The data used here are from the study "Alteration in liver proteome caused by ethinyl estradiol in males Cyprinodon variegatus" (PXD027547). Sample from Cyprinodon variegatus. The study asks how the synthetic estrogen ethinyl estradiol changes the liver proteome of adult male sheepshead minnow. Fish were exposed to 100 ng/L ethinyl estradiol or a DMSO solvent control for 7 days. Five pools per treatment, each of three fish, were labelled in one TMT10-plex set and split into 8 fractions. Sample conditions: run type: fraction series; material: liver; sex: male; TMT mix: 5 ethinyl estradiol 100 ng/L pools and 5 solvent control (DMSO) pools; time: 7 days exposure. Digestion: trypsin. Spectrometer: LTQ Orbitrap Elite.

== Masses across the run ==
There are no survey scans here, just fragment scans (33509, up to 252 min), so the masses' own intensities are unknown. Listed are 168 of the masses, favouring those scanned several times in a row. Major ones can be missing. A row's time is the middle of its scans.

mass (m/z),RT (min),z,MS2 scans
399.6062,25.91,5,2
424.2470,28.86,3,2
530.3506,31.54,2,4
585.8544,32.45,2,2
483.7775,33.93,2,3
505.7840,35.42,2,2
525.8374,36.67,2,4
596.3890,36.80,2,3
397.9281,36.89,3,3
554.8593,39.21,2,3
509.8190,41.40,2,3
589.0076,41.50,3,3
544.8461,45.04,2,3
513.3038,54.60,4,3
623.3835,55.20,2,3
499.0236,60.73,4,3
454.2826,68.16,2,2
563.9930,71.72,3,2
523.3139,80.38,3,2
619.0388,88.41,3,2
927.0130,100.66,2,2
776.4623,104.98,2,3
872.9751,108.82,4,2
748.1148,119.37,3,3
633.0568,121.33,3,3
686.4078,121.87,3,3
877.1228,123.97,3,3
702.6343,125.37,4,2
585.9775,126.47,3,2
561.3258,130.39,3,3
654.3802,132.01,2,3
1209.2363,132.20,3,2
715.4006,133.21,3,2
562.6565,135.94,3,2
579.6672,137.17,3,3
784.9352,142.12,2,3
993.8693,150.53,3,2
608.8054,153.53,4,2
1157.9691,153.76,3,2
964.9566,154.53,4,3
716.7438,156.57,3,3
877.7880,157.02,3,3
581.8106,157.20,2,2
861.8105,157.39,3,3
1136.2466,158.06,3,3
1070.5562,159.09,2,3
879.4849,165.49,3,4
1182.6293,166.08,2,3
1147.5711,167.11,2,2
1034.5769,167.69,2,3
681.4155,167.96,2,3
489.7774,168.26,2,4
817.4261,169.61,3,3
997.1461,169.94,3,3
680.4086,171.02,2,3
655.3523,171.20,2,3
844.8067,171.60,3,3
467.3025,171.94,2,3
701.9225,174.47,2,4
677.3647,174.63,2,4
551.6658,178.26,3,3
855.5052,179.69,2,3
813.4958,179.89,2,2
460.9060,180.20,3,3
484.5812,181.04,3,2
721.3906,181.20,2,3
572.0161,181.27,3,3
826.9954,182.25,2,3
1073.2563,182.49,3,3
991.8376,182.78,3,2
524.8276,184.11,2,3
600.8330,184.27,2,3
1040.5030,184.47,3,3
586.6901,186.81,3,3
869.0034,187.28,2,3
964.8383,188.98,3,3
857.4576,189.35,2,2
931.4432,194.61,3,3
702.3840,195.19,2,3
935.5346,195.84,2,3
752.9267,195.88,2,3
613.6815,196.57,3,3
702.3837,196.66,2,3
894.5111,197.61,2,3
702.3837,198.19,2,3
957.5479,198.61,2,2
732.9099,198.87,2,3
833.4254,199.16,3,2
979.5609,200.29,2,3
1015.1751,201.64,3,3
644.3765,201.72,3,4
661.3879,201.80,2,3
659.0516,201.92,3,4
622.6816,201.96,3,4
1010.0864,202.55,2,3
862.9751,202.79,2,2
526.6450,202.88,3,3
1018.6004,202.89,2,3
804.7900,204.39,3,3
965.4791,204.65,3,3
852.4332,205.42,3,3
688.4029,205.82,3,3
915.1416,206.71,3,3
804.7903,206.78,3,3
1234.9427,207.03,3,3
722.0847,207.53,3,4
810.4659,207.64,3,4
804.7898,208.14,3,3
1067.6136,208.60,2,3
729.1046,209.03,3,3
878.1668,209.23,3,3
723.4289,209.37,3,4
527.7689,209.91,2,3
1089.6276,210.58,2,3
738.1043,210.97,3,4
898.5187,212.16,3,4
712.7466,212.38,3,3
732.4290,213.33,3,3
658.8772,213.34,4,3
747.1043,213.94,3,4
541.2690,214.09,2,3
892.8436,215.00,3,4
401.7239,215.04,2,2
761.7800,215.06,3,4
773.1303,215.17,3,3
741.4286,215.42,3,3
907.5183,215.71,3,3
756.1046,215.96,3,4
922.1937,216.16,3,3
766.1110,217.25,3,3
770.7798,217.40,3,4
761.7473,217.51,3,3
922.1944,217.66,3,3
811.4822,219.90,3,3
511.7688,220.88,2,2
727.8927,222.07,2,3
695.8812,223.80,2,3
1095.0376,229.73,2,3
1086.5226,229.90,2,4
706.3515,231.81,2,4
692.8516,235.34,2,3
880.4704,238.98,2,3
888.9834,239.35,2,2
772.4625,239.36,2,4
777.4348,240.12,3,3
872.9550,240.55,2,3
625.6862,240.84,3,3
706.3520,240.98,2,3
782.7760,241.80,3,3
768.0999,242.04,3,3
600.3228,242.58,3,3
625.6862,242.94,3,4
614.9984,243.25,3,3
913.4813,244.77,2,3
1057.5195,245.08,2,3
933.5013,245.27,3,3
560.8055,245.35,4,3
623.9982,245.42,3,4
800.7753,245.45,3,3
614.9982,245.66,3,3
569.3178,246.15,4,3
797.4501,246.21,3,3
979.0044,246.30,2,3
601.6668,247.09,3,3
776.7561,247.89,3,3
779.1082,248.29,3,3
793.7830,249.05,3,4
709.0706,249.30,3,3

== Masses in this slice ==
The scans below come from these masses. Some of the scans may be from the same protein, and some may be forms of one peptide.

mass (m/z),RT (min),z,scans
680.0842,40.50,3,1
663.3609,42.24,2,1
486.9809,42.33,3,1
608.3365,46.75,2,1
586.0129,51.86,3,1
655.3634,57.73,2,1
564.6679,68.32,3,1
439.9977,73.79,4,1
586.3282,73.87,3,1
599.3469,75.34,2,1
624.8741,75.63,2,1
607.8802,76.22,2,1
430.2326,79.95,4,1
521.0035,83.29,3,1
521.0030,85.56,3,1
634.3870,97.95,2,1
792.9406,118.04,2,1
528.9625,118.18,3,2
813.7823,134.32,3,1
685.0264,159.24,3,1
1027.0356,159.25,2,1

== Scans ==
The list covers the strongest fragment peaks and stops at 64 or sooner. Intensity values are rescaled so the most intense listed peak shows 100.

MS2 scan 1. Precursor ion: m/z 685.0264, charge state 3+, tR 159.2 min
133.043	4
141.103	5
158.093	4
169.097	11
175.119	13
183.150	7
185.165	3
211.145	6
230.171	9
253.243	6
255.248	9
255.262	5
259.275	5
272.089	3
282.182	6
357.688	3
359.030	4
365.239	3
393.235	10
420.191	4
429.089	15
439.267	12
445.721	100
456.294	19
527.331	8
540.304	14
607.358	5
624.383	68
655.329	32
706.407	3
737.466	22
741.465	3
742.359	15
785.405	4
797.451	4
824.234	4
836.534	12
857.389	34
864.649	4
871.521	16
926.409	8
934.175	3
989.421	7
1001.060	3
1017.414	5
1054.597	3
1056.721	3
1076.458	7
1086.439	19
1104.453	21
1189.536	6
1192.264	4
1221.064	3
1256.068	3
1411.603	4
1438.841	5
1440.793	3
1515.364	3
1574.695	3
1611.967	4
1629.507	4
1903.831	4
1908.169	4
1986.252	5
Top candidate: (tmt)-YFDSDC(cam)SLVLPAPLAR (confidence 99%)
Source protein: Zgc:64106 (A0A3Q2EBU8)
Peaks accounted for:
133.043	4	immonium C(cam)
141.103	5	int PA-CO
158.093	4	y(1)-NH3+
169.097	11	int PA
175.119	13	y(1)+
183.150	7	int LP-CO
185.165	3	?
211.145	6	int LP
230.171	9	cleaved tag
253.243	6	?
255.248	9	?
255.262	5	?
259.275	5	?
272.089	3	?
282.182	6	int LPA
357.688	3	?
359.030	4	?
365.239	3	a(1)+
393.235	10	b(1)+
420.191	4	?
429.089	15	?
439.267	12	y(4)-NH3+
445.721	100	?
456.294	19	y(4)+
527.331	8	y(5)+
540.304	14	b(2)+
607.358	5	y(6)-NH3+
624.383	68	y(6)+
655.329	32	b(3)+
706.407	3	?
737.466	22	y(7)+
741.465	3	?
742.359	15	b(4)+
785.405	4	?
797.451	4	?
824.234	4	?
836.534	12	y(8)+
857.389	34	b(5)+
864.649	4	?
871.521	16	?
926.409	8	?
934.175	3	?
989.421	7	a(6)+
1001.060	3	?
1017.414	5	b(6)+
1054.597	3	?
1056.721	3	?
1076.458	7	a(7)+
1086.439	19	b(7)-H2O+
1104.453	21	b(7)+
1189.536	6	?
1192.264	4	?
1221.064	3	?
1256.068	3	?
1411.603	4	?
1438.841	5	?
1440.793	3	?
1515.364	3	?
1574.695	3	?
1611.967	4	?
1629.507	4	?
1903.831	4	?
1908.169	4	?
1986.252	5	?

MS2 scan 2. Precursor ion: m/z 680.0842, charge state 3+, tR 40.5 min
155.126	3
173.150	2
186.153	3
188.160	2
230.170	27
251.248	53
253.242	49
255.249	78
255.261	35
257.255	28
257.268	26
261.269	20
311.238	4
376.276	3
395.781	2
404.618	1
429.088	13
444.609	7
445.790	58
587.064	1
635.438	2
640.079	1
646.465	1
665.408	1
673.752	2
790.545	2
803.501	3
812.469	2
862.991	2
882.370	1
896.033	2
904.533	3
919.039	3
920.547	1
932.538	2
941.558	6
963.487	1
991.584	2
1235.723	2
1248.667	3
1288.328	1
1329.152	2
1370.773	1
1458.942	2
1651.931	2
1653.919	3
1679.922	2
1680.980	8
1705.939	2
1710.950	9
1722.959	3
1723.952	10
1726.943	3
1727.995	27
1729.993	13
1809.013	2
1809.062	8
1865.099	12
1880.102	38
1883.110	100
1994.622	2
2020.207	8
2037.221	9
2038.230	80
Top candidate: (tmt)-SK(tmt)ETSQEGK(tmt)K(tmt) (confidence 90%)
Source protein: Nucleolin (A0A3Q2CX89)
Peaks accounted for:
155.126	3	?
173.150	2	?
186.153	3	?
188.160	2	?
230.170	27	cleaved tag
251.248	53	?
253.242	49	?
255.249	78	?
255.261	35	?
257.255	28	?
257.268	26	?
261.269	20	?
311.238	4	?
376.276	3	y(1)+
395.781	2	y(3)++
404.618	1	?
429.088	13	?
444.609	7	?
445.790	58	?
587.064	1	?
635.438	2	?
640.079	1	?
646.465	1	a(2)+
665.408	1	?
673.752	2	?
790.545	2	y(3)+
803.501	3	b(3)+
812.469	2	?
862.991	2	?
882.370	1	?
896.033	2	?
904.533	3	b(4)+
919.039	3	?
920.547	1	?
932.538	2	?
941.558	6	?
963.487	1	?
991.584	2	b(5)+
1235.723	2	y(7)+
1248.667	3	b(7)+
1288.328	1	?
1329.152	2	?
1370.773	1	?
1458.942	2	?
1651.931	2	?
1653.919	3	?
1679.922	2	?
1680.980	8	?
1705.939	2	?
1710.950	9	?
1722.959	3	?
1723.952	10	?
1726.943	3	?
1727.995	27	?
1729.993	13	?
1809.013	2	?
1809.062	8	?
1865.099	12	?
1880.102	38	?
1883.110	100	?
1994.622	2	?
2020.207	8	?
2037.221	9	?
2038.230	80	precursor+

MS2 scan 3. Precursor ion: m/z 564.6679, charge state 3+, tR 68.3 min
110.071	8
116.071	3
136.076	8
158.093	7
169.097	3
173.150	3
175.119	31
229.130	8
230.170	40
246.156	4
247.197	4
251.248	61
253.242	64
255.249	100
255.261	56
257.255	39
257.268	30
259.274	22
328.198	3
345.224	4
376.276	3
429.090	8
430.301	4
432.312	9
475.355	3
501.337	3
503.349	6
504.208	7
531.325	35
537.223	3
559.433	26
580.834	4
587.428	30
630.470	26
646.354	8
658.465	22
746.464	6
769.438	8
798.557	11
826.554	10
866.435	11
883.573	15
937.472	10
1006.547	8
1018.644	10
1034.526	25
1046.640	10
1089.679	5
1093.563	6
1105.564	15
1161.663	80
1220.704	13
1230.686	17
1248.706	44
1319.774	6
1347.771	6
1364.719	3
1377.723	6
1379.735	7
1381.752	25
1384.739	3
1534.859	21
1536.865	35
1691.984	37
Top candidate: (tmt)-K(tmt)APAGYDSVVAR (confidence 99%)
Source protein: Poly [ADP-ribose] polymerase (A0A3Q2DKA8)
Peaks accounted for:
110.071	8	?
116.071	3	?
136.076	8	immonium Y
158.093	7	y(1)-NH3+
169.097	3	?
173.150	3	?
175.119	31	y(1)+
229.130	8	y(2)-NH3+
230.170	40	cleaved tag
246.156	4	y(2)+
247.197	4	?
251.248	61	?
253.242	64	?
255.249	100	?
255.261	56	?
257.255	39	?
257.268	30	?
259.274	22	?
328.198	3	y(3)-NH3+
345.224	4	y(3)+
376.276	3	?
429.090	8	?
430.301	4	?
432.312	9	?
475.355	3	?
501.337	3	?
503.349	6	?
504.208	7	int PAGYD
531.325	35	y(5)+
537.223	3	?
559.433	26	a(1)+
580.834	4	?
587.428	30	b(1)+
630.470	26	a(2)+
646.354	8	y(6)+
658.465	22	b(2)+
746.464	6	?
769.438	8	?
798.557	11	a(4)+
826.554	10	b(4)+
866.435	11	y(8)+
883.573	15	b(5)+
937.472	10	y(9)+
1006.547	8	?
1018.644	10	a(6)+
1034.526	25	y(10)+
1046.640	10	b(6)+
1089.679	5	?
1093.563	6	?
1105.564	15	y(11)+
1161.663	80	b(7)+
1220.704	13	a(8)+
1230.686	17	b(8)-H2O+
1248.706	44	b(8)+
1319.774	6	a(9)+
1347.771	6	b(9)+
1364.719	3	?
1377.723	6	?
1379.735	7	?
1381.752	25	?
1384.739	3	?
1534.859	21	?
1536.865	35	?
1691.984	37	precursor+

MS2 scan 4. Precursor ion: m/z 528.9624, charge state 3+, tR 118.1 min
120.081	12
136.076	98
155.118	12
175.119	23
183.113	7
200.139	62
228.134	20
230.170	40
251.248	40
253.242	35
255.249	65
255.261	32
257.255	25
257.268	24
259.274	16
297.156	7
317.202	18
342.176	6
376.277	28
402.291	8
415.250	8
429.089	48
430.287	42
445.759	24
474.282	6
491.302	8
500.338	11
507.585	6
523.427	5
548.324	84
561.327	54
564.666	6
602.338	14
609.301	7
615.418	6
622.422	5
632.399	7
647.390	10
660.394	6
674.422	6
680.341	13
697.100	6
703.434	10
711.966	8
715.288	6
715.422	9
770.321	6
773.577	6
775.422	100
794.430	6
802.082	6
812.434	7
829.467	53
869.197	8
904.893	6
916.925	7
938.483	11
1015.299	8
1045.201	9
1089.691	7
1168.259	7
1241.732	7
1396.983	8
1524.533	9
Top candidate: (tmt)-SIMVDYVGDK(tmt) (confidence 99%)
Source protein: Nucleolin (A0A3Q2CX89)
Peaks accounted for:
120.081	12	?
136.076	98	immonium Y
155.118	12	?
175.119	23	?
183.113	7	?
200.139	62	?
228.134	20	?
230.170	40	cleaved tag
251.248	40	?
253.242	35	?
255.249	65	?
255.261	32	?
257.255	25	?
257.268	24	?
259.274	16	?
297.156	7	?
317.202	18	b(1)+
342.176	6	?
376.277	28	y(1)+
402.291	8	a(2)+
415.250	8	?
429.089	48	?
430.287	42	b(2)+
445.759	24	?
474.282	6	?
491.302	8	y(2)+
500.338	11	?
507.585	6	?
523.427	5	?
548.324	84	y(3)+
561.327	54	b(3)+
564.666	6	?
602.338	14	?
609.301	7	?
615.418	6	?
622.422	5	?
632.399	7	a(4)+
647.390	10	y(4)+
660.394	6	b(4)+
674.422	6	?
680.341	13	?
697.100	6	?
703.434	10	?
711.966	8	?
715.288	6	?
715.422	9	?
770.321	6	?
773.577	6	?
775.422	100	b(5)+
794.430	6	?
802.082	6	?
812.434	7	?
829.467	53	?
869.197	8	?
904.893	6	?
916.925	7	?
938.483	11	b(6)+
1015.299	8	?
1045.201	9	?
1089.691	7	?
1168.259	7	?
1241.732	7	?
1396.983	8	?
1524.533	9	?

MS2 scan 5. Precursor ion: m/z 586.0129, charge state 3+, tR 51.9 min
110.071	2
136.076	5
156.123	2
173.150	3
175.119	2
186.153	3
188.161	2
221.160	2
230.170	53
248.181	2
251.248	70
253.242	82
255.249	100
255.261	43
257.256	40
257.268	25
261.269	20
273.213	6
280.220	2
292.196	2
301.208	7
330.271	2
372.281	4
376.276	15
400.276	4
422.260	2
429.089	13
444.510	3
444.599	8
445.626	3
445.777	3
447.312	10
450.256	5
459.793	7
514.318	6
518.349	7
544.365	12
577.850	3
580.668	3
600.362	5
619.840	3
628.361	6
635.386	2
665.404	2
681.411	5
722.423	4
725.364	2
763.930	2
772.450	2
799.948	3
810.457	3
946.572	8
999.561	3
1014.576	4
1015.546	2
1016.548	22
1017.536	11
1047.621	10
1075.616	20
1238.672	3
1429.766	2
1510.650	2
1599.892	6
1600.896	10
Top candidate: (tmt)-K(tmt)SSGQEYAAK(tmt) (confidence 90%)
Source protein: calcium/calmodulin-dependent protein kinase (A0A3Q2EHF7)
Peaks accounted for:
110.071	2	?
136.076	5	immonium Y
156.123	2	?
173.150	3	?
175.119	2	?
186.153	3	?
188.161	2	?
221.160	2	?
230.170	53	cleaved tag
248.181	2	?
251.248	70	?
253.242	82	?
255.249	100	?
255.261	43	?
257.256	40	?
257.268	25	?
261.269	20	?
273.213	6	?
280.220	2	?
292.196	2	?
301.208	7	?
330.271	2	?
372.281	4	?
376.276	15	y(1)+
400.276	4	?
422.260	2	?
429.089	13	?
444.510	3	?
444.599	8	?
445.626	3	?
445.777	3	?
447.312	10	y(2)+
450.256	5	?
459.793	7	?
514.318	6	?
518.349	7	y(3)+
544.365	12	?
577.850	3	?
580.668	3	?
600.362	5	?
619.840	3	b(7)++
628.361	6	?
635.386	2	?
665.404	2	?
681.411	5	y(4)+
722.423	4	?
725.364	2	?
763.930	2	?
772.450	2	?
799.948	3	?
810.457	3	y(5)+
946.572	8	b(5)+
999.561	3	?
1014.576	4	?
1015.546	2	?
1016.548	22	?
1017.536	11	?
1047.621	10	a(6)+
1075.616	20	b(6)+
1238.672	3	b(7)+
1429.766	2	?
1510.650	2	?
1599.892	6	?
1600.896	10	?

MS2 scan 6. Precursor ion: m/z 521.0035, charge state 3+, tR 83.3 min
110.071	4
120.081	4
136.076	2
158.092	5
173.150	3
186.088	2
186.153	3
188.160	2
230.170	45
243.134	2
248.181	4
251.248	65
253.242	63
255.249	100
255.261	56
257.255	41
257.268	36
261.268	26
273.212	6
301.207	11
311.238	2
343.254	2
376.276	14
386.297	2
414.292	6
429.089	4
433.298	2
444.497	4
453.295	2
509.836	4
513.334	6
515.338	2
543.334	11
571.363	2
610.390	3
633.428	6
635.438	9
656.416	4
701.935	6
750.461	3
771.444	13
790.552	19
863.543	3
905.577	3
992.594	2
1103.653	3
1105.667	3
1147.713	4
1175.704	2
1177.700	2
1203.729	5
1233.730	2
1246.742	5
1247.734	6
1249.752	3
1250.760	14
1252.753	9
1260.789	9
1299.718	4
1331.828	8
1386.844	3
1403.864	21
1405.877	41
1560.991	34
Top candidate: (tmt)-ALELN(deam)GK(tmt)K(tmt) (confidence 90%)
Source protein: Nucleolin (A0A3Q2CX89)
Peaks accounted for:
110.071	4	?
120.081	4	?
136.076	2	?
158.092	5	?
173.150	3	?
186.088	2	?
186.153	3	?
188.160	2	?
230.170	45	cleaved tag
243.134	2	?
248.181	4	?
251.248	65	?
253.242	63	?
255.249	100	?
255.261	56	?
257.255	41	?
257.268	36	?
261.268	26	?
273.212	6	a(1)+
301.207	11	b(1)+
311.238	2	?
343.254	2	?
376.276	14	y(1)+
386.297	2	a(2)+
414.292	6	b(2)+
429.089	4	?
433.298	2	?
444.497	4	?
453.295	2	y(4)++
509.836	4	y(5)++
513.334	6	?
515.338	2	a(3)+
543.334	11	b(3)+
571.363	2	?
610.390	3	?
633.428	6	?
635.438	9	?
656.416	4	b(4)+
701.935	6	?
750.461	3	?
771.444	13	b(5)+
790.552	19	y(3)+
863.543	3	?
905.577	3	y(4)+
992.594	2	?
1103.653	3	?
1105.667	3	?
1147.713	4	y(6)+
1175.704	2	?
1177.700	2	?
1203.729	5	?
1233.730	2	?
1246.742	5	?
1247.734	6	?
1249.752	3	?
1250.760	14	?
1252.753	9	?
1260.789	9	y(7)+
1299.718	4	?
1331.828	8	?
1386.844	3	?
1403.864	21	?
1405.877	41	?
1560.991	34	precursor+

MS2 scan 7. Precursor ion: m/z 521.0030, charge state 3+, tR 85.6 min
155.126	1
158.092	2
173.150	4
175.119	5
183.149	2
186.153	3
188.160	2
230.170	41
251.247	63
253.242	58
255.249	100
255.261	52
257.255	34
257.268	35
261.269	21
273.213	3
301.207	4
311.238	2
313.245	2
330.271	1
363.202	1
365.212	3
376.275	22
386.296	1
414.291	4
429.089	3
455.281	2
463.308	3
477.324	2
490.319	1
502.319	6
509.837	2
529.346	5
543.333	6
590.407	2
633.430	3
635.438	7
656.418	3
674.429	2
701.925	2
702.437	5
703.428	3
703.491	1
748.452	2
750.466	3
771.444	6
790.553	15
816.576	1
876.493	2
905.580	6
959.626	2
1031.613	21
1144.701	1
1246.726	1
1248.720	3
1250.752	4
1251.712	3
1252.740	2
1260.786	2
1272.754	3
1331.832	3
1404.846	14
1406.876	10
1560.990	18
Same precursor as scan 6, but 2 min later. Recurring here: scan 6's b(3)+, b(4)+, b(5)+, y(1)+, y(3)+, y(4)+, y(5)++ and y(7)+.
Top candidate: (tmt)-ALELN(deam)GK(tmt)K(tmt) (confidence 85%)
Source protein: Nucleolin (A0A3Q2CX89)
Peaks accounted for:
155.126	1	?
158.092	2	?
173.150	4	?
175.119	5	?
183.149	2	?
186.153	3	?
188.160	2	?
230.170	41	cleaved tag
251.247	63	?
253.242	58	?
255.249	100	?
255.261	52	?
257.255	34	?
257.268	35	?
261.269	21	?
273.213	3	a(1)+
301.207	4	b(1)+
311.238	2	?
313.245	2	?
330.271	1	?
363.202	1	?
365.212	3	?
376.275	22	y(1)+
386.296	1	a(2)+
414.291	4	b(2)+
429.089	3	?
455.281	2	?
463.308	3	?
477.324	2	?
490.319	1	?
502.319	6	?
509.837	2	y(5)++
529.346	5	?
543.333	6	b(3)+
590.407	2	?
633.430	3	?
635.438	7	?
656.418	3	b(4)+
674.429	2	?
701.925	2	?
702.437	5	?
703.428	3	?
703.491	1	?
748.452	2	?
750.466	3	?
771.444	6	b(5)+
790.553	15	y(3)+
816.576	1	?
876.493	2	?
905.580	6	y(4)+
959.626	2	?
1031.613	21	?
1144.701	1	?
1246.726	1	?
1248.720	3	?
1250.752	4	?
1251.712	3	?
1252.740	2	?
1260.786	2	y(7)+
1272.754	3	?
1331.832	3	?
1404.846	14	?
1406.876	10	?
1560.990	18	precursor+

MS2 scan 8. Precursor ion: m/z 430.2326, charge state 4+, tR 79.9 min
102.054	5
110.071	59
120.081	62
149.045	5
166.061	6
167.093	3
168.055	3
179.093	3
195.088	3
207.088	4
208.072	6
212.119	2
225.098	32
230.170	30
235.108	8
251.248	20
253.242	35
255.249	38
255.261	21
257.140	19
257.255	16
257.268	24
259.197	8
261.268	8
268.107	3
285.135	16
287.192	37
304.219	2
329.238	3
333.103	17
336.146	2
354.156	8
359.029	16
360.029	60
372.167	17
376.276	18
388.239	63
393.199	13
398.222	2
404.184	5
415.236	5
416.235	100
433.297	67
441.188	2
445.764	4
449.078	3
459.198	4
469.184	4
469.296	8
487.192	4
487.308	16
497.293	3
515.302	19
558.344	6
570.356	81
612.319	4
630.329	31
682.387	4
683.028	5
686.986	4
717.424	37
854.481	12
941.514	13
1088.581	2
Top candidate: (tmt)-GQ(deam)VDFSHFHGK(tmt) (confidence 99%)
Source protein: Zgc:64106 (A0A3Q2EBU8)
Peaks accounted for:
102.054	5	?
110.071	59	immonium H
120.081	62	immonium F
149.045	5	?
166.061	6	?
167.093	3	int HG-CO
168.055	3	?
179.093	3	?
195.088	3	int HG
207.088	4	int SH-H2O
208.072	6	?
212.119	2	?
225.098	32	int SH
230.170	30	cleaved tag
235.108	8	int FS
251.248	20	?
253.242	35	?
255.249	38	?
255.261	21	?
257.140	19	int HF-CO
257.255	16	?
257.268	24	?
259.197	8	a(1)+
261.268	8	?
268.107	3	?
285.135	16	int HF
287.192	37	b(1)+
304.219	2	?
329.238	3	?
333.103	17	?
336.146	2	?
354.156	8	int FSH-H2O
359.029	16	?
360.029	60	?
372.167	17	int FSH
376.276	18	y(1)+
388.239	63	a(2)+
393.199	13	?
398.222	2	b(2)-H2O+
404.184	5	?
415.236	5	?
416.235	100	b(2)+
433.297	67	y(2)+
441.188	2	?
445.764	4	?
449.078	3	?
459.198	4	?
469.184	4	?
469.296	8	?
487.192	4	int DFSH
487.308	16	a(3)+
497.293	3	b(3)-H2O+
515.302	19	b(3)+
558.344	6	?
570.356	81	y(3)+
612.319	4	b(4)-H2O+
630.329	31	b(4)+
682.387	4	?
683.028	5	?
686.986	4	?
717.424	37	y(4)+
854.481	12	y(5)+
941.514	13	y(6)+
1088.581	2	y(7)+

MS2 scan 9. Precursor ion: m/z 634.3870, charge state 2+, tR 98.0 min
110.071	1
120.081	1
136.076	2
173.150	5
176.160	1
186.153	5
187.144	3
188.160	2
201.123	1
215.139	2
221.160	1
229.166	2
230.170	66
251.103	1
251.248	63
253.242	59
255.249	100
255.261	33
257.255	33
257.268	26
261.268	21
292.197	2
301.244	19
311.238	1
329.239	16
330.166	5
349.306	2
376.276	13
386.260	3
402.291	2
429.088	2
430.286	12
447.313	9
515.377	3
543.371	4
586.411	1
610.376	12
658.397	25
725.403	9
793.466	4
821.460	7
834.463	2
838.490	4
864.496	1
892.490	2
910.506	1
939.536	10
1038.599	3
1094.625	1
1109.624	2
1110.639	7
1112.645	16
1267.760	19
Top candidate: (tmt)-VTLDYAK(tmt) (confidence 99%)
Source protein: Nucleolin (A0A3Q2CX89)
Peaks accounted for:
110.071	1	?
120.081	1	?
136.076	2	immonium Y
173.150	5	?
176.160	1	?
186.153	5	?
187.144	3	?
188.160	2	?
201.123	1	?
215.139	2	?
221.160	1	?
229.166	2	?
230.170	66	cleaved tag
251.103	1	?
251.248	63	?
253.242	59	?
255.249	100	?
255.261	33	?
257.255	33	?
257.268	26	?
261.268	21	?
292.197	2	?
301.244	19	a(1)+
311.238	1	?
329.239	16	b(1)+
330.166	5	int TLD
349.306	2	?
376.276	13	y(1)+
386.260	3	?
402.291	2	a(2)+
429.088	2	?
430.286	12	b(2)+
447.313	9	y(2)+
515.377	3	a(3)+
543.371	4	b(3)+
586.411	1	?
610.376	12	y(3)+
658.397	25	b(4)+
725.403	9	y(4)+
793.466	4	a(5)+
821.460	7	b(5)+
834.463	2	?
838.490	4	y(5)+
864.496	1	?
892.490	2	b(6)+
910.506	1	?
939.536	10	y(6)+
1038.599	3	?
1094.625	1	?
1109.624	2	?
1110.639	7	?
1112.645	16	?
1267.760	19	precursor+

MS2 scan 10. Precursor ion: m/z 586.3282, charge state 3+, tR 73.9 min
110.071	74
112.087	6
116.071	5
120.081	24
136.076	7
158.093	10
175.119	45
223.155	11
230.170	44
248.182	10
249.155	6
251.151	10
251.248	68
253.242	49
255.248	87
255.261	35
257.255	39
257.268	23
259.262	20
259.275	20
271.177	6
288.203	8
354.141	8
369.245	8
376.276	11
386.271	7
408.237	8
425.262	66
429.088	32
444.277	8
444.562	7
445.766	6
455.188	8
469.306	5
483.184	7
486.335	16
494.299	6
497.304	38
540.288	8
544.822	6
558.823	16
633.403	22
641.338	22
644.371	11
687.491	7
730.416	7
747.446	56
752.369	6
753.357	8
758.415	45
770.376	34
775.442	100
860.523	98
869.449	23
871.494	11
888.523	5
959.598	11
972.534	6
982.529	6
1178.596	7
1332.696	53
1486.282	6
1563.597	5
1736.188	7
Top candidate: (tmt)-RQFNLVETDHLR (confidence 99%)
Source protein: 1,4-alpha-glucan branching enzyme (A0A3Q2GR33)
Peaks accounted for:
110.071	74	immonium H
112.087	6	immonium R-NH3
116.071	5	?
120.081	24	immonium F
136.076	7	?
158.093	10	y(1)-NH3+
175.119	45	y(1)+
223.155	11	int HL-CO
230.170	44	cleaved tag
248.182	10	?
249.155	6	b(2)-NH3++
251.151	10	int HL
251.248	68	?
253.242	49	?
255.248	87	?
255.261	35	?
257.255	39	?
257.268	23	?
259.262	20	?
259.275	20	?
271.177	6	y(2)-NH3+
288.203	8	y(2)+
354.141	8	int TDH
369.245	8	?
376.276	11	?
386.271	7	b(1)+
408.237	8	y(3)-NH3+
425.262	66	y(3)+
429.088	32	?
444.277	8	?
444.562	7	?
445.766	6	?
455.188	8	?
469.306	5	?
483.184	7	int ETDH
486.335	16	a(2)+
494.299	6	b(6)++
497.304	38	b(2)-NH3+
540.288	8	y(4)+
544.822	6	?
558.823	16	b(7)++
633.403	22	a(3)+
641.338	22	y(5)+
644.371	11	b(3)-NH3+
687.491	7	?
730.416	7	?
747.446	56	a(4)+
752.369	6	y(6)-H2O+
753.357	8	y(6)-NH3+
758.415	45	b(4)-NH3+
770.376	34	y(6)+
775.442	100	b(4)+
860.523	98	?
869.449	23	y(7)+
871.494	11	b(5)-NH3+
888.523	5	b(5)+
959.598	11	?
972.534	6	?
982.529	6	y(8)+
1178.596	7	?
1332.696	53	b(9)+
1486.282	6	?
1563.597	5	?
1736.188	7	?

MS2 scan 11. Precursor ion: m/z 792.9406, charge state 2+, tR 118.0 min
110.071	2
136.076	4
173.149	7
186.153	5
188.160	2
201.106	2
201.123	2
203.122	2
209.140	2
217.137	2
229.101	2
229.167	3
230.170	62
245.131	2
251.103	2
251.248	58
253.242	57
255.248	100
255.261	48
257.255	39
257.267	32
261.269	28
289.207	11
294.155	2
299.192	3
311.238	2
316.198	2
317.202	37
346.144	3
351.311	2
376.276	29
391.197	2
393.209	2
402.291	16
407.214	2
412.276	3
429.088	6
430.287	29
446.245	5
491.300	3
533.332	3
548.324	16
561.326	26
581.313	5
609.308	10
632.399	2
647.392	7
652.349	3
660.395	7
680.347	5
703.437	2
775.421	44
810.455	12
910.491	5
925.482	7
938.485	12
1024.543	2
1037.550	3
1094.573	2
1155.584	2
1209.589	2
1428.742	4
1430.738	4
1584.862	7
Same neutral mass as scan 4, in a different charge state and at about the same time. The peaks in common include scan 4's b(3)+, b(4)+, b(5)+, b(6)+, y(1)+, y(2)+, y(3)+ and y(4)+.
Top candidate: (tmt)-SIMVDYVGDK(tmt) (confidence 99%)
Source protein: Nucleolin (A0A3Q2CX89)
Peaks accounted for:
110.071	2	?
136.076	4	immonium Y
173.149	7	?
186.153	5	?
188.160	2	?
201.106	2	?
201.123	2	?
203.122	2	?
209.140	2	?
217.137	2	?
229.101	2	?
229.167	3	?
230.170	62	cleaved tag
245.131	2	?
251.103	2	?
251.248	58	?
253.242	57	?
255.248	100	?
255.261	48	?
257.255	39	?
257.267	32	?
261.269	28	?
289.207	11	a(1)+
294.155	2	?
299.192	3	?
311.238	2	?
316.198	2	?
317.202	37	b(1)+
346.144	3	int MVD
351.311	2	?
376.276	29	y(1)+
391.197	2	?
393.209	2	?
402.291	16	a(2)+
407.214	2	?
412.276	3	b(2)-H2O+
429.088	6	?
430.287	29	b(2)+
446.245	5	?
491.300	3	y(2)+
533.332	3	a(3)+
548.324	16	y(3)+
561.326	26	b(3)+
581.313	5	?
609.308	10	?
632.399	2	a(4)+
647.392	7	y(4)+
652.349	3	?
660.395	7	b(4)+
680.347	5	?
703.437	2	?
775.421	44	b(5)+
810.455	12	y(5)+
910.491	5	a(6)+
925.482	7	y(6)+
938.485	12	b(6)+
1024.543	2	y(7)+
1037.550	3	b(7)+
1094.573	2	b(8)+
1155.584	2	y(8)+
1209.589	2	?
1428.742	4	?
1430.738	4	?
1584.862	7	precursor+

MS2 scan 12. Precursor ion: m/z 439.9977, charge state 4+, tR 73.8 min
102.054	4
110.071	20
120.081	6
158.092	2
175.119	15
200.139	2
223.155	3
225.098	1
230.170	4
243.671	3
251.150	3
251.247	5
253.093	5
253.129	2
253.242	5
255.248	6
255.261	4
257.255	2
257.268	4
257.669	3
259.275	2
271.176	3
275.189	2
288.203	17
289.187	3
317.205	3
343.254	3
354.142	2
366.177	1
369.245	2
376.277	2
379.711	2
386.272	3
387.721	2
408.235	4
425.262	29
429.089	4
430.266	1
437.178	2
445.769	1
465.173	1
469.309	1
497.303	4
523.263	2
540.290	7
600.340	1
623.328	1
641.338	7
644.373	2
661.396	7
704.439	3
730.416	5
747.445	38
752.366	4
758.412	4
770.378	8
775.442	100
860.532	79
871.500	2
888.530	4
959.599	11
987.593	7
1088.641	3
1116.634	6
The same neutral mass as scan 10, in a different charge state and at about the same time. The peaks in common include scan 10's b(4)+, b(5)+, y(1)+, y(2)+, y(3)+, y(4)+, y(5)+ and y(6)+.
Top candidate: (tmt)-RQFNLVETDHLR (confidence 99%)
Source protein: 1,4-alpha-glucan branching enzyme (A0A3Q2GR33)
Peaks accounted for:
102.054	4	immonium E
110.071	20	immonium H
120.081	6	immonium F
158.092	2	y(1)-NH3+
175.119	15	y(1)+
200.139	2	?
223.155	3	int HL-CO
225.098	1	int DH-CO
230.170	4	cleaved tag
243.671	3	?
251.150	3	int HL
251.247	5	?
253.093	5	int DH
253.129	2	?
253.242	5	?
255.248	6	?
255.261	4	?
257.255	2	?
257.268	4	?
257.669	3	b(2)++
259.275	2	?
271.176	3	y(2)-NH3+
275.189	2	?
288.203	17	y(2)+
289.187	3	?
317.205	3	?
343.254	3	?
354.142	2	int TDH
366.177	1	int DHL
369.245	2	?
376.277	2	?
379.711	2	b(4)-NH3++
386.272	3	b(1)+
387.721	2	?
408.235	4	y(3)-NH3+
425.262	29	y(3)+
429.089	4	?
430.266	1	?
437.178	2	?
445.769	1	?
465.173	1	?
469.309	1	?
497.303	4	b(2)-NH3+
523.263	2	y(4)-NH3+
540.290	7	y(4)+
600.340	1	b(8)-H2O++
623.328	1	y(5)-H2O+
641.338	7	y(5)+
644.373	2	b(3)-NH3+
661.396	7	b(3)+
704.439	3	?
730.416	5	?
747.445	38	a(4)+
752.366	4	y(6)-H2O+
758.412	4	b(4)-NH3+
770.378	8	y(6)+
775.442	100	b(4)+
860.532	79	a(5)+
871.500	2	b(5)-NH3+
888.530	4	b(5)+
959.599	11	a(6)+
987.593	7	b(6)+
1088.641	3	a(7)+
1116.634	6	b(7)+

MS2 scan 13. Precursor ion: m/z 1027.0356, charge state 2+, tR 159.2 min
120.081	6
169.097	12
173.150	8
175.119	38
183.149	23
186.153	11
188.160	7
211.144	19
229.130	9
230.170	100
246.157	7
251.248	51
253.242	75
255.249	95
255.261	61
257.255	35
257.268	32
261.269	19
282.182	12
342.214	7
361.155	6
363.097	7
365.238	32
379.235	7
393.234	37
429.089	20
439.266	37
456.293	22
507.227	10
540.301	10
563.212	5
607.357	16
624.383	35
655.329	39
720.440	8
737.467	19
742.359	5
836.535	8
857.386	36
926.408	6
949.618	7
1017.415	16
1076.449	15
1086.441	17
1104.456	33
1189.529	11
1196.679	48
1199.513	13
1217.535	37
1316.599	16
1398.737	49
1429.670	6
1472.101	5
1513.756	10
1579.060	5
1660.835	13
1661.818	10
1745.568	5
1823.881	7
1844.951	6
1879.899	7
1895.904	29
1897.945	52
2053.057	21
Same neutral mass as scan 1, at another charge and at about the same time. The peaks in common include that scan's b(5)+, b(6)+, b(7)+, y(1)+, y(4)+, y(6)+, y(7)+ and y(8)+.
Top candidate: (tmt)-YFDSDC(cam)SLVLPAPLAR (confidence 99%)
Source protein: Zgc:64106 (A0A3Q2EBU8)
Peaks accounted for:
120.081	6	immonium F
169.097	12	int PA
173.150	8	?
175.119	38	y(1)+
183.149	23	int LP-CO
186.153	11	?
188.160	7	?
211.144	19	int LP
229.130	9	y(2)-NH3+
230.170	100	cleaved tag
246.157	7	y(2)+
251.248	51	?
253.242	75	?
255.249	95	?
255.261	61	?
257.255	35	?
257.268	32	?
261.269	19	?
282.182	12	int LPA
342.214	7	y(3)-NH3+
361.155	6	int C(cam)SL
363.097	7	int SDC(cam)
365.238	32	a(1)+
379.235	7	int LPAP
393.234	37	b(1)+
429.089	20	?
439.266	37	y(4)-NH3+
456.293	22	y(4)+
507.227	10	?
540.301	10	b(2)+
563.212	5	?
607.357	16	y(6)-NH3+
624.383	35	y(6)+
655.329	39	b(3)+
720.440	8	y(7)-NH3+
737.467	19	y(7)+
742.359	5	b(4)+
836.535	8	y(8)+
857.386	36	b(5)+
926.408	6	?
949.618	7	y(9)+
1017.415	16	b(6)+
1076.449	15	a(7)+
1086.441	17	b(7)-H2O+
1104.456	33	b(7)+
1189.529	11	?
1196.679	48	y(11)+
1199.513	13	b(8)-H2O+
1217.535	37	b(8)+
1316.599	16	b(9)+
1398.737	49	y(13)+
1429.670	6	?
1472.101	5	?
1513.756	10	y(14)+
1579.060	5	?
1660.835	13	y(15)+
1661.818	10	?
1745.568	5	?
1823.881	7	?
1844.951	6	?
1879.899	7	?
1895.904	29	?
1897.945	52	?
2053.057	21	precursor+

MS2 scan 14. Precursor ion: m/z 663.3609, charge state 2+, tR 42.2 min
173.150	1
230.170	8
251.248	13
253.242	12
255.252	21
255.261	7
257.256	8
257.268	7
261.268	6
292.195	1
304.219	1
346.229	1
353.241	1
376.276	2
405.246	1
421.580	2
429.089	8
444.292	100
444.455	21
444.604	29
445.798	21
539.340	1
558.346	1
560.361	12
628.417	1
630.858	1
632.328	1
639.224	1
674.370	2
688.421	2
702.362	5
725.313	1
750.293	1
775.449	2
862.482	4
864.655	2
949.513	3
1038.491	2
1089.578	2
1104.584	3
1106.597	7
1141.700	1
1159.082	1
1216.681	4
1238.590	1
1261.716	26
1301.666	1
Top candidate: (tmt)-M(ox)SSSGAPSK(tmt) (confidence 90%)
Source protein: Nucleolin (A0A3Q2CX89)
Peaks accounted for:
173.150	1	?
230.170	8	cleaved tag
251.248	13	?
253.242	12	?
255.252	21	?
255.261	7	?
257.256	8	?
257.268	7	?
261.268	6	?
292.195	1	?
304.219	1	?
346.229	1	?
353.241	1	?
376.276	2	y(1)+
405.246	1	?
421.580	2	?
429.089	8	?
444.292	100	?
444.455	21	?
444.604	29	?
445.798	21	?
539.340	1	?
558.346	1	?
560.361	12	y(3)+
628.417	1	?
630.858	1	?
632.328	1	?
639.224	1	?
674.370	2	?
688.421	2	y(5)+
702.362	5	b(6)-CH4SO+
725.313	1	?
750.293	1	?
775.449	2	y(6)+
862.482	4	y(7)+
864.655	2	?
949.513	3	y(8)+
1038.491	2	?
1089.578	2	?
1104.584	3	?
1106.597	7	?
1141.700	1	?
1159.082	1	?
1216.681	4	?
1238.590	1	?
1261.716	26	?
1301.666	1	?

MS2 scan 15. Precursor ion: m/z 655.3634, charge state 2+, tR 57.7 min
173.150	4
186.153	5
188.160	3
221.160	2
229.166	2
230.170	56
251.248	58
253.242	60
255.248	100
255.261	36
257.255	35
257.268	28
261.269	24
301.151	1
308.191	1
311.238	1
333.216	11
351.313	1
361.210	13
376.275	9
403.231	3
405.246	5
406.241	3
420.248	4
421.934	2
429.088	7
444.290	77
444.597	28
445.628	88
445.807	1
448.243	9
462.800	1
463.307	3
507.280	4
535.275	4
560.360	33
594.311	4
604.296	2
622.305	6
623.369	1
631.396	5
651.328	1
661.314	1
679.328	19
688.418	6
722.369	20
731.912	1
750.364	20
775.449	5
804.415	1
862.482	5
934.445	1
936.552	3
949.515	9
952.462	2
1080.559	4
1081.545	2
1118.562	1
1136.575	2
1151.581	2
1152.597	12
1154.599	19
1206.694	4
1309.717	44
Against scan 14, the neutral mass is about 16.00 Da lighter. Shared peaks include that scan's y(1)+, y(3)+, y(5)+, y(6)+, y(7)+ and y(8)+.
Top candidate: (tmt)-MSSSGAPSK(tmt) (confidence 99%)
Source protein: Nucleolin (A0A3Q2CX89)
Peaks accounted for:
173.150	4	?
186.153	5	?
188.160	3	?
221.160	2	?
229.166	2	?
230.170	56	cleaved tag
251.248	58	?
253.242	60	?
255.248	100	?
255.261	36	?
257.255	35	?
257.268	28	?
261.269	24	?
301.151	1	?
308.191	1	?
311.238	1	?
333.216	11	a(1)+
351.313	1	?
361.210	13	b(1)+
376.275	9	y(1)+
403.231	3	?
405.246	5	?
406.241	3	?
420.248	4	a(2)+
421.934	2	?
429.088	7	?
444.290	77	?
444.597	28	?
445.628	88	?
445.807	1	?
448.243	9	b(2)+
462.800	1	?
463.307	3	y(2)+
507.280	4	a(3)+
535.275	4	b(3)+
560.360	33	y(3)+
594.311	4	a(4)+
604.296	2	b(4)-H2O+
622.305	6	b(4)+
623.369	1	?
631.396	5	y(4)+
651.328	1	a(5)+
661.314	1	b(5)-H2O+
679.328	19	b(5)+
688.418	6	y(5)+
722.369	20	a(6)+
731.912	1	?
750.364	20	b(6)+
775.449	5	y(6)+
804.415	1	?
862.482	5	y(7)+
934.445	1	b(8)+
936.552	3	?
949.515	9	y(8)+
952.462	2	?
1080.559	4	?
1081.545	2	?
1118.562	1	?
1136.575	2	?
1151.581	2	?
1152.597	12	?
1154.599	19	?
1206.694	4	?
1309.717	44	precursor+

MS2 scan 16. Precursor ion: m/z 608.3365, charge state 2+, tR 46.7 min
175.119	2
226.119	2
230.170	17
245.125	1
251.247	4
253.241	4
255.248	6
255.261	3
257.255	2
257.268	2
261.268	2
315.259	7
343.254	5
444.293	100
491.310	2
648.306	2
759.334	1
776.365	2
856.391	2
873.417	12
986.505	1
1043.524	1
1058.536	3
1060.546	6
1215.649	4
Top candidate: (tmt)-LPQGQGGSSR (confidence 90%)
Source protein: Nucleolin (A0A3Q2CX89)
Peaks accounted for:
175.119	2	y(1)+
226.119	2	?
230.170	17	cleaved tag
245.125	1	y(2)-NH3+
251.247	4	?
253.241	4	?
255.248	6	?
255.261	3	?
257.255	2	?
257.268	2	?
261.268	2	?
315.259	7	a(1)+
343.254	5	b(1)+
444.293	100	?
491.310	2	?
648.306	2	y(7)+
759.334	1	y(8)-NH3+
776.365	2	y(8)+
856.391	2	y(9)-NH3+
873.417	12	y(9)+
986.505	1	?
1043.524	1	?
1058.536	3	?
1060.546	6	?
1215.649	4	?

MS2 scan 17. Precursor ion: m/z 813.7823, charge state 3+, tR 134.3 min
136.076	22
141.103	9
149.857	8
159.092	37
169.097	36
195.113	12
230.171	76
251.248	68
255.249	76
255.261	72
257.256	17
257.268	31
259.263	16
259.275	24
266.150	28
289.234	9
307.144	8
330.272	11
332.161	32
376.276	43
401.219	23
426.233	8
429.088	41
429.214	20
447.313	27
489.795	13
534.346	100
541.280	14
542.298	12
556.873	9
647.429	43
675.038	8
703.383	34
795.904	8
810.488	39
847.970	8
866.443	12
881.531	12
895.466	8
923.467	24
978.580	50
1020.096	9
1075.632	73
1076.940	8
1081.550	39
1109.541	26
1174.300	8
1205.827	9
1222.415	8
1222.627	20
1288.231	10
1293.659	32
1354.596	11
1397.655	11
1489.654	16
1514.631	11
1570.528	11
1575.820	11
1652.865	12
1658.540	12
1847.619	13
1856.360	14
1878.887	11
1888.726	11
Top candidate: TEDK(tmt)YGWLAAPPAYISAK(tmt) (confidence 99%)
Source protein: 1,4-alpha-glucan branching enzyme (A0A3Q2GR33)
Peaks accounted for:
136.076	22	immonium Y
141.103	9	?
149.857	8	?
159.092	37	immonium W
169.097	36	?
195.113	12	?
230.171	76	cleaved tag
251.248	68	?
255.249	76	?
255.261	72	?
257.256	17	?
257.268	31	?
259.263	16	?
259.275	24	?
266.150	28	int APP
289.234	9	?
307.144	8	?
330.272	11	?
332.161	32	int PAY
376.276	43	y(1)+
401.219	23	?
426.233	8	?
429.088	41	?
429.214	20	int PPAY
447.313	27	y(2)+
489.795	13	y(7)++
534.346	100	y(3)+
541.280	14	?
542.298	12	int PPAYI
556.873	9	?
647.429	43	y(4)+
675.038	8	?
703.383	34	b(4)+
795.904	8	?
810.488	39	y(5)+
847.970	8	?
866.443	12	b(5)+
881.531	12	y(6)+
895.466	8	a(6)+
923.467	24	b(6)+
978.580	50	y(7)+
1020.096	9	?
1075.632	73	y(8)+
1076.940	8	?
1081.550	39	a(7)+
1109.541	26	b(7)+
1174.300	8	?
1205.827	9	?
1222.415	8	?
1222.627	20	b(8)+
1288.231	10	?
1293.659	32	b(9)+
1354.596	11	?
1397.655	11	?
1489.654	16	?
1514.631	11	?
1570.528	11	?
1575.820	11	?
1652.865	12	?
1658.540	12	?
1847.619	13	?
1856.360	14	?
1878.887	11	?
1888.726	11	?

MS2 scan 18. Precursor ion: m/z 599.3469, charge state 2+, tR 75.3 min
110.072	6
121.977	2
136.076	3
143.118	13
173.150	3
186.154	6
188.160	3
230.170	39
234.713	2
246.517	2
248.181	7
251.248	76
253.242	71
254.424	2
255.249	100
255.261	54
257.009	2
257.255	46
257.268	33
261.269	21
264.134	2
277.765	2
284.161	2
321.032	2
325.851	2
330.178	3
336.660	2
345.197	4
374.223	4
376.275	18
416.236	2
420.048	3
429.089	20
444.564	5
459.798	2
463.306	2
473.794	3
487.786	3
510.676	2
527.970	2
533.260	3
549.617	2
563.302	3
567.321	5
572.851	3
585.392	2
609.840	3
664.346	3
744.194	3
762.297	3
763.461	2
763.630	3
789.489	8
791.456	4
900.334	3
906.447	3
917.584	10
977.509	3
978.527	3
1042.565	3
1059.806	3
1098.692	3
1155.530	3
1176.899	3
Top candidate: (tmt)-DAFTSAK(tmt) (confidence 90%)
Source protein: Poly [ADP-ribose] polymerase (A0A3Q2DKA8)
Peaks accounted for:
110.072	6	?
121.977	2	?
136.076	3	?
143.118	13	?
173.150	3	?
186.154	6	?
188.160	3	?
230.170	39	cleaved tag
234.713	2	?
246.517	2	?
248.181	7	?
251.248	76	?
253.242	71	?
254.424	2	?
255.249	100	?
255.261	54	?
257.009	2	?
257.255	46	?
257.268	33	?
261.269	21	?
264.134	2	?
277.765	2	?
284.161	2	?
321.032	2	?
325.851	2	?
330.178	3	?
336.660	2	?
345.197	4	b(1)+
374.223	4	?
376.275	18	y(1)+
416.236	2	b(2)+
420.048	3	?
429.089	20	?
444.564	5	?
459.798	2	?
463.306	2	?
473.794	3	?
487.786	3	?
510.676	2	?
527.970	2	?
533.260	3	?
549.617	2	?
563.302	3	b(3)+
567.321	5	?
572.851	3	?
585.392	2	?
609.840	3	?
664.346	3	b(4)+
744.194	3	?
762.297	3	?
763.461	2	?
763.630	3	?
789.489	8	?
791.456	4	?
900.334	3	?
906.447	3	?
917.584	10	?
977.509	3	?
978.527	3	?
1042.565	3	?
1059.806	3	?
1098.692	3	?
1155.530	3	?
1176.899	3	?

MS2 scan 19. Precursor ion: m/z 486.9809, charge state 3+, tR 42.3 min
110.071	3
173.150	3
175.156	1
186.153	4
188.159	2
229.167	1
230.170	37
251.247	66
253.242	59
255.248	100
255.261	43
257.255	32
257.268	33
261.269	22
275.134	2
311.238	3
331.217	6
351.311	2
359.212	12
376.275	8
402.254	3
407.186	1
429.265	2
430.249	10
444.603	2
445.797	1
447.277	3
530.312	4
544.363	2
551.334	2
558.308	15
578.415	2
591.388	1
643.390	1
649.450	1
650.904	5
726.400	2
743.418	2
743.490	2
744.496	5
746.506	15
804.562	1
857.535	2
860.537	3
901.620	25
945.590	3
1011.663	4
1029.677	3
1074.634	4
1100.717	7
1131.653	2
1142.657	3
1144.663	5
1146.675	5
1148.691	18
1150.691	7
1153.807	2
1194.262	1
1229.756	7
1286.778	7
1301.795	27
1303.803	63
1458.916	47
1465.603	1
Top candidate: (tmt)-EAQPAK(tmt)K(tmt) (confidence 90%)
Source protein: Nucleolin (A0A3Q2CX89)
Peaks accounted for:
110.071	3	?
173.150	3	?
175.156	1	?
186.153	4	?
188.159	2	?
229.167	1	?
230.170	37	cleaved tag
251.247	66	?
253.242	59	?
255.248	100	?
255.261	43	?
257.255	32	?
257.268	33	?
261.269	22	?
275.134	2	?
311.238	3	?
331.217	6	a(1)+
351.311	2	?
359.212	12	b(1)+
376.275	8	y(1)+
402.254	3	a(2)+
407.186	1	?
429.265	2	?
430.249	10	b(2)+
444.603	2	?
445.797	1	?
447.277	3	?
530.312	4	a(3)+
544.363	2	?
551.334	2	?
558.308	15	b(3)+
578.415	2	?
591.388	1	?
643.390	1	?
649.450	1	?
650.904	5	?
726.400	2	b(5)+
743.418	2	?
743.490	2	?
744.496	5	?
746.506	15	?
804.562	1	y(3)+
857.535	2	?
860.537	3	?
901.620	25	y(4)+
945.590	3	?
1011.663	4	?
1029.677	3	y(5)+
1074.634	4	?
1100.717	7	y(6)+
1131.653	2	?
1142.657	3	?
1144.663	5	?
1146.675	5	?
1148.691	18	?
1150.691	7	?
1153.807	2	?
1194.262	1	?
1229.756	7	?
1286.778	7	?
1301.795	27	?
1303.803	63	?
1458.916	47	precursor+
1465.603	1	?

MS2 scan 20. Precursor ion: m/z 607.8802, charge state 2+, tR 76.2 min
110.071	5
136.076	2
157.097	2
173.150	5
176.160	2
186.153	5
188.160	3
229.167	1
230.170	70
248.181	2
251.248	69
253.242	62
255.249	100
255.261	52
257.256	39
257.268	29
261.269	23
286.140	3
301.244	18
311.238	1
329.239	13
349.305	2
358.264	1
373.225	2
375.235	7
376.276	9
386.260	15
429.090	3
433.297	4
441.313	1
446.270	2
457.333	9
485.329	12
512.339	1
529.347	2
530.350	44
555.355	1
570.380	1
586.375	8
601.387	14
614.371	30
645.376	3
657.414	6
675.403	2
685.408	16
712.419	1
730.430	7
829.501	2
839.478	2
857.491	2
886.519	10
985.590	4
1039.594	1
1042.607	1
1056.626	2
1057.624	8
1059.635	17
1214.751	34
Top candidate: (tmt)-VGVEAPGK(tmt) (confidence 99%)
Source protein: 1,4-alpha-glucan branching enzyme (A0A3Q2GR33)
Peaks accounted for:
110.071	5	?
136.076	2	?
157.097	2	?
173.150	5	?
176.160	2	?
186.153	5	?
188.160	3	?
229.167	1	?
230.170	70	cleaved tag
248.181	2	?
251.248	69	?
253.242	62	?
255.249	100	?
255.261	52	?
257.256	39	?
257.268	29	?
261.269	23	?
286.140	3	int GVE
301.244	18	a(1)+
311.238	1	?
329.239	13	b(1)+
349.305	2	?
358.264	1	a(2)+
373.225	2	?
375.235	7	?
376.276	9	y(1)+
386.260	15	b(2)+
429.090	3	?
433.297	4	y(2)+
441.313	1	?
446.270	2	?
457.333	9	a(3)+
485.329	12	b(3)+
512.339	1	y(3)-H2O+
529.347	2	?
530.350	44	y(3)+
555.355	1	?
570.380	1	?
586.375	8	a(4)+
601.387	14	y(4)+
614.371	30	b(4)+
645.376	3	?
657.414	6	a(5)+
675.403	2	?
685.408	16	b(5)+
712.419	1	y(5)-H2O+
730.430	7	y(5)+
829.501	2	y(6)+
839.478	2	b(7)+
857.491	2	?
886.519	10	y(7)+
985.590	4	?
1039.594	1	?
1042.607	1	?
1056.626	2	?
1057.624	8	?
1059.635	17	?
1214.751	34	precursor+

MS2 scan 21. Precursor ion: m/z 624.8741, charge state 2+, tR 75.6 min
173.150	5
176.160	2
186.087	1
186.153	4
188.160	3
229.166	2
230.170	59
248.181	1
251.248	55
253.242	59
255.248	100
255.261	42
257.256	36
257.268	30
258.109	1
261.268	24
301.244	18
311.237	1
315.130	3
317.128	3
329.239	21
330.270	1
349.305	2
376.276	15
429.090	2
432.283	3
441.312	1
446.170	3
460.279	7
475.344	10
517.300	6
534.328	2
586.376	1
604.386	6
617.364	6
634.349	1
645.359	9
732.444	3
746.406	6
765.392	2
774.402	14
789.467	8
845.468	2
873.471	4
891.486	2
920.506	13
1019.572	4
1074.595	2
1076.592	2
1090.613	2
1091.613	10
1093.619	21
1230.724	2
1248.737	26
Top candidate: (tmt)-VMGQEVK(tmt) (confidence 99%)
Source protein: Nucleolin (A0A3Q2CX89)
Peaks accounted for:
173.150	5	?
176.160	2	?
186.087	1	?
186.153	4	?
188.160	3	?
229.166	2	?
230.170	59	cleaved tag
248.181	1	?
251.248	55	?
253.242	59	?
255.248	100	?
255.261	42	?
257.256	36	?
257.268	30	?
258.109	1	?
261.268	24	?
301.244	18	a(1)+
311.237	1	?
315.130	3	int GQE
317.128	3	int MGQ
329.239	21	b(1)+
330.270	1	?
349.305	2	?
376.276	15	y(1)+
429.090	2	?
432.283	3	a(2)+
441.312	1	?
446.170	3	int MGQE
460.279	7	b(2)+
475.344	10	y(2)+
517.300	6	b(3)+
534.328	2	?
586.376	1	y(3)-H2O+
604.386	6	y(3)+
617.364	6	a(4)+
634.349	1	?
645.359	9	b(4)+
732.444	3	y(4)+
746.406	6	a(5)+
765.392	2	?
774.402	14	b(5)+
789.467	8	y(5)+
845.468	2	?
873.471	4	b(6)+
891.486	2	?
920.506	13	y(6)+
1019.572	4	?
1074.595	2	?
1076.592	2	?
1090.613	2	?
1091.613	10	?
1093.619	21	?
1230.724	2	?
1248.737	26	precursor+

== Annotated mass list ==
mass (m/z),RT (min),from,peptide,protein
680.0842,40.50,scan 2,(tmt)-SK(tmt)ETSQEGK(tmt)K(tmt),Nucleolin (A0A3Q2CX89)
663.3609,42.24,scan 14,(tmt)-M(ox)SSSGAPSK(tmt),Nucleolin (A0A3Q2CX89)
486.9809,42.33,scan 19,(tmt)-EAQPAK(tmt)K(tmt),Nucleolin (A0A3Q2CX89)
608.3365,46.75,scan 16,(tmt)-LPQGQGGSSR,Nucleolin (A0A3Q2CX89)
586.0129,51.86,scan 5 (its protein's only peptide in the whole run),(tmt)-K(tmt)SSGQEYAAK(tmt),calcium/calmodulin-dependent protein kinase (A0A3Q2EHF7) (rests on one peptide)
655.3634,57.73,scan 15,(tmt)-MSSSGAPSK(tmt),Nucleolin (A0A3Q2CX89)
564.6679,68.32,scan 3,(tmt)-K(tmt)APAGYDSVVAR,Poly [ADP-ribose] polymerase (A0A3Q2DKA8)
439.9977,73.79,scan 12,(tmt)-RQFNLVETDHLR,"1,4-alpha-glucan branching enzyme (A0A3Q2GR33)"
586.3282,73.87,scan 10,(tmt)-RQFNLVETDHLR,"1,4-alpha-glucan branching enzyme (A0A3Q2GR33)"
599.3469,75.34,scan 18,(tmt)-DAFTSAK(tmt),Poly [ADP-ribose] polymerase (A0A3Q2DKA8)
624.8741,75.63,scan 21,(tmt)-VMGQEVK(tmt),Nucleolin (A0A3Q2CX89)
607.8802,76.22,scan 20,(tmt)-VGVEAPGK(tmt),"1,4-alpha-glucan branching enzyme (A0A3Q2GR33)"
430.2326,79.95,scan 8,(tmt)-GQ(deam)VDFSHFHGK(tmt),Zgc:64106 (A0A3Q2EBU8)
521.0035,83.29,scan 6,(tmt)-ALELN(deam)GK(tmt)K(tmt),Nucleolin (A0A3Q2CX89)
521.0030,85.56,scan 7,(tmt)-ALELN(deam)GK(tmt)K(tmt),Nucleolin (A0A3Q2CX89)
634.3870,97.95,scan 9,(tmt)-VTLDYAK(tmt),Nucleolin (A0A3Q2CX89)
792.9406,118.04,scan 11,(tmt)-SIMVDYVGDK(tmt),Nucleolin (A0A3Q2CX89)
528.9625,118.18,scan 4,(tmt)-SIMVDYVGDK(tmt),Nucleolin (A0A3Q2CX89)
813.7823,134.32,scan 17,TEDK(tmt)YGWLAAPPAYISAK(tmt),"1,4-alpha-glucan branching enzyme (A0A3Q2GR33)"
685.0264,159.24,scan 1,(tmt)-YFDSDC(cam)SLVLPAPLAR,Zgc:64106 (A0A3Q2EBU8)
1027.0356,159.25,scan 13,(tmt)-YFDSDC(cam)SLVLPAPLAR,Zgc:64106 (A0A3Q2EBU8)

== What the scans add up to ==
- Scans 1, 8 and 13: 2 peptides of Zgc:64106 (A0A3Q2EBU8). These scans cover residues 184-194 and 287-302 of its 321 residues.
- Scans 2, 4, 6, 7, 9, 11, 14, 15, 16, 19 and 21: 8 peptides of Nucleolin (A0A3Q2CX89). These scans cover residues 258-264, 327-341, 347-356, 389-398, 427-436, 443-451 and 607-613 of its 685 residues.
- Scans 3 and 18: 2 peptides of Poly [ADP-ribose] polymerase (A0A3Q2DKA8). These scans cover residues 24-30 and 451-462 of its 525 residues.
- Scans 10, 12, 17 and 20: 3 peptides of 1,4-alpha-glucan branching enzyme (A0A3Q2GR33). These scans cover residues 550-561, 575-592 and 623-630 of its 680 residues.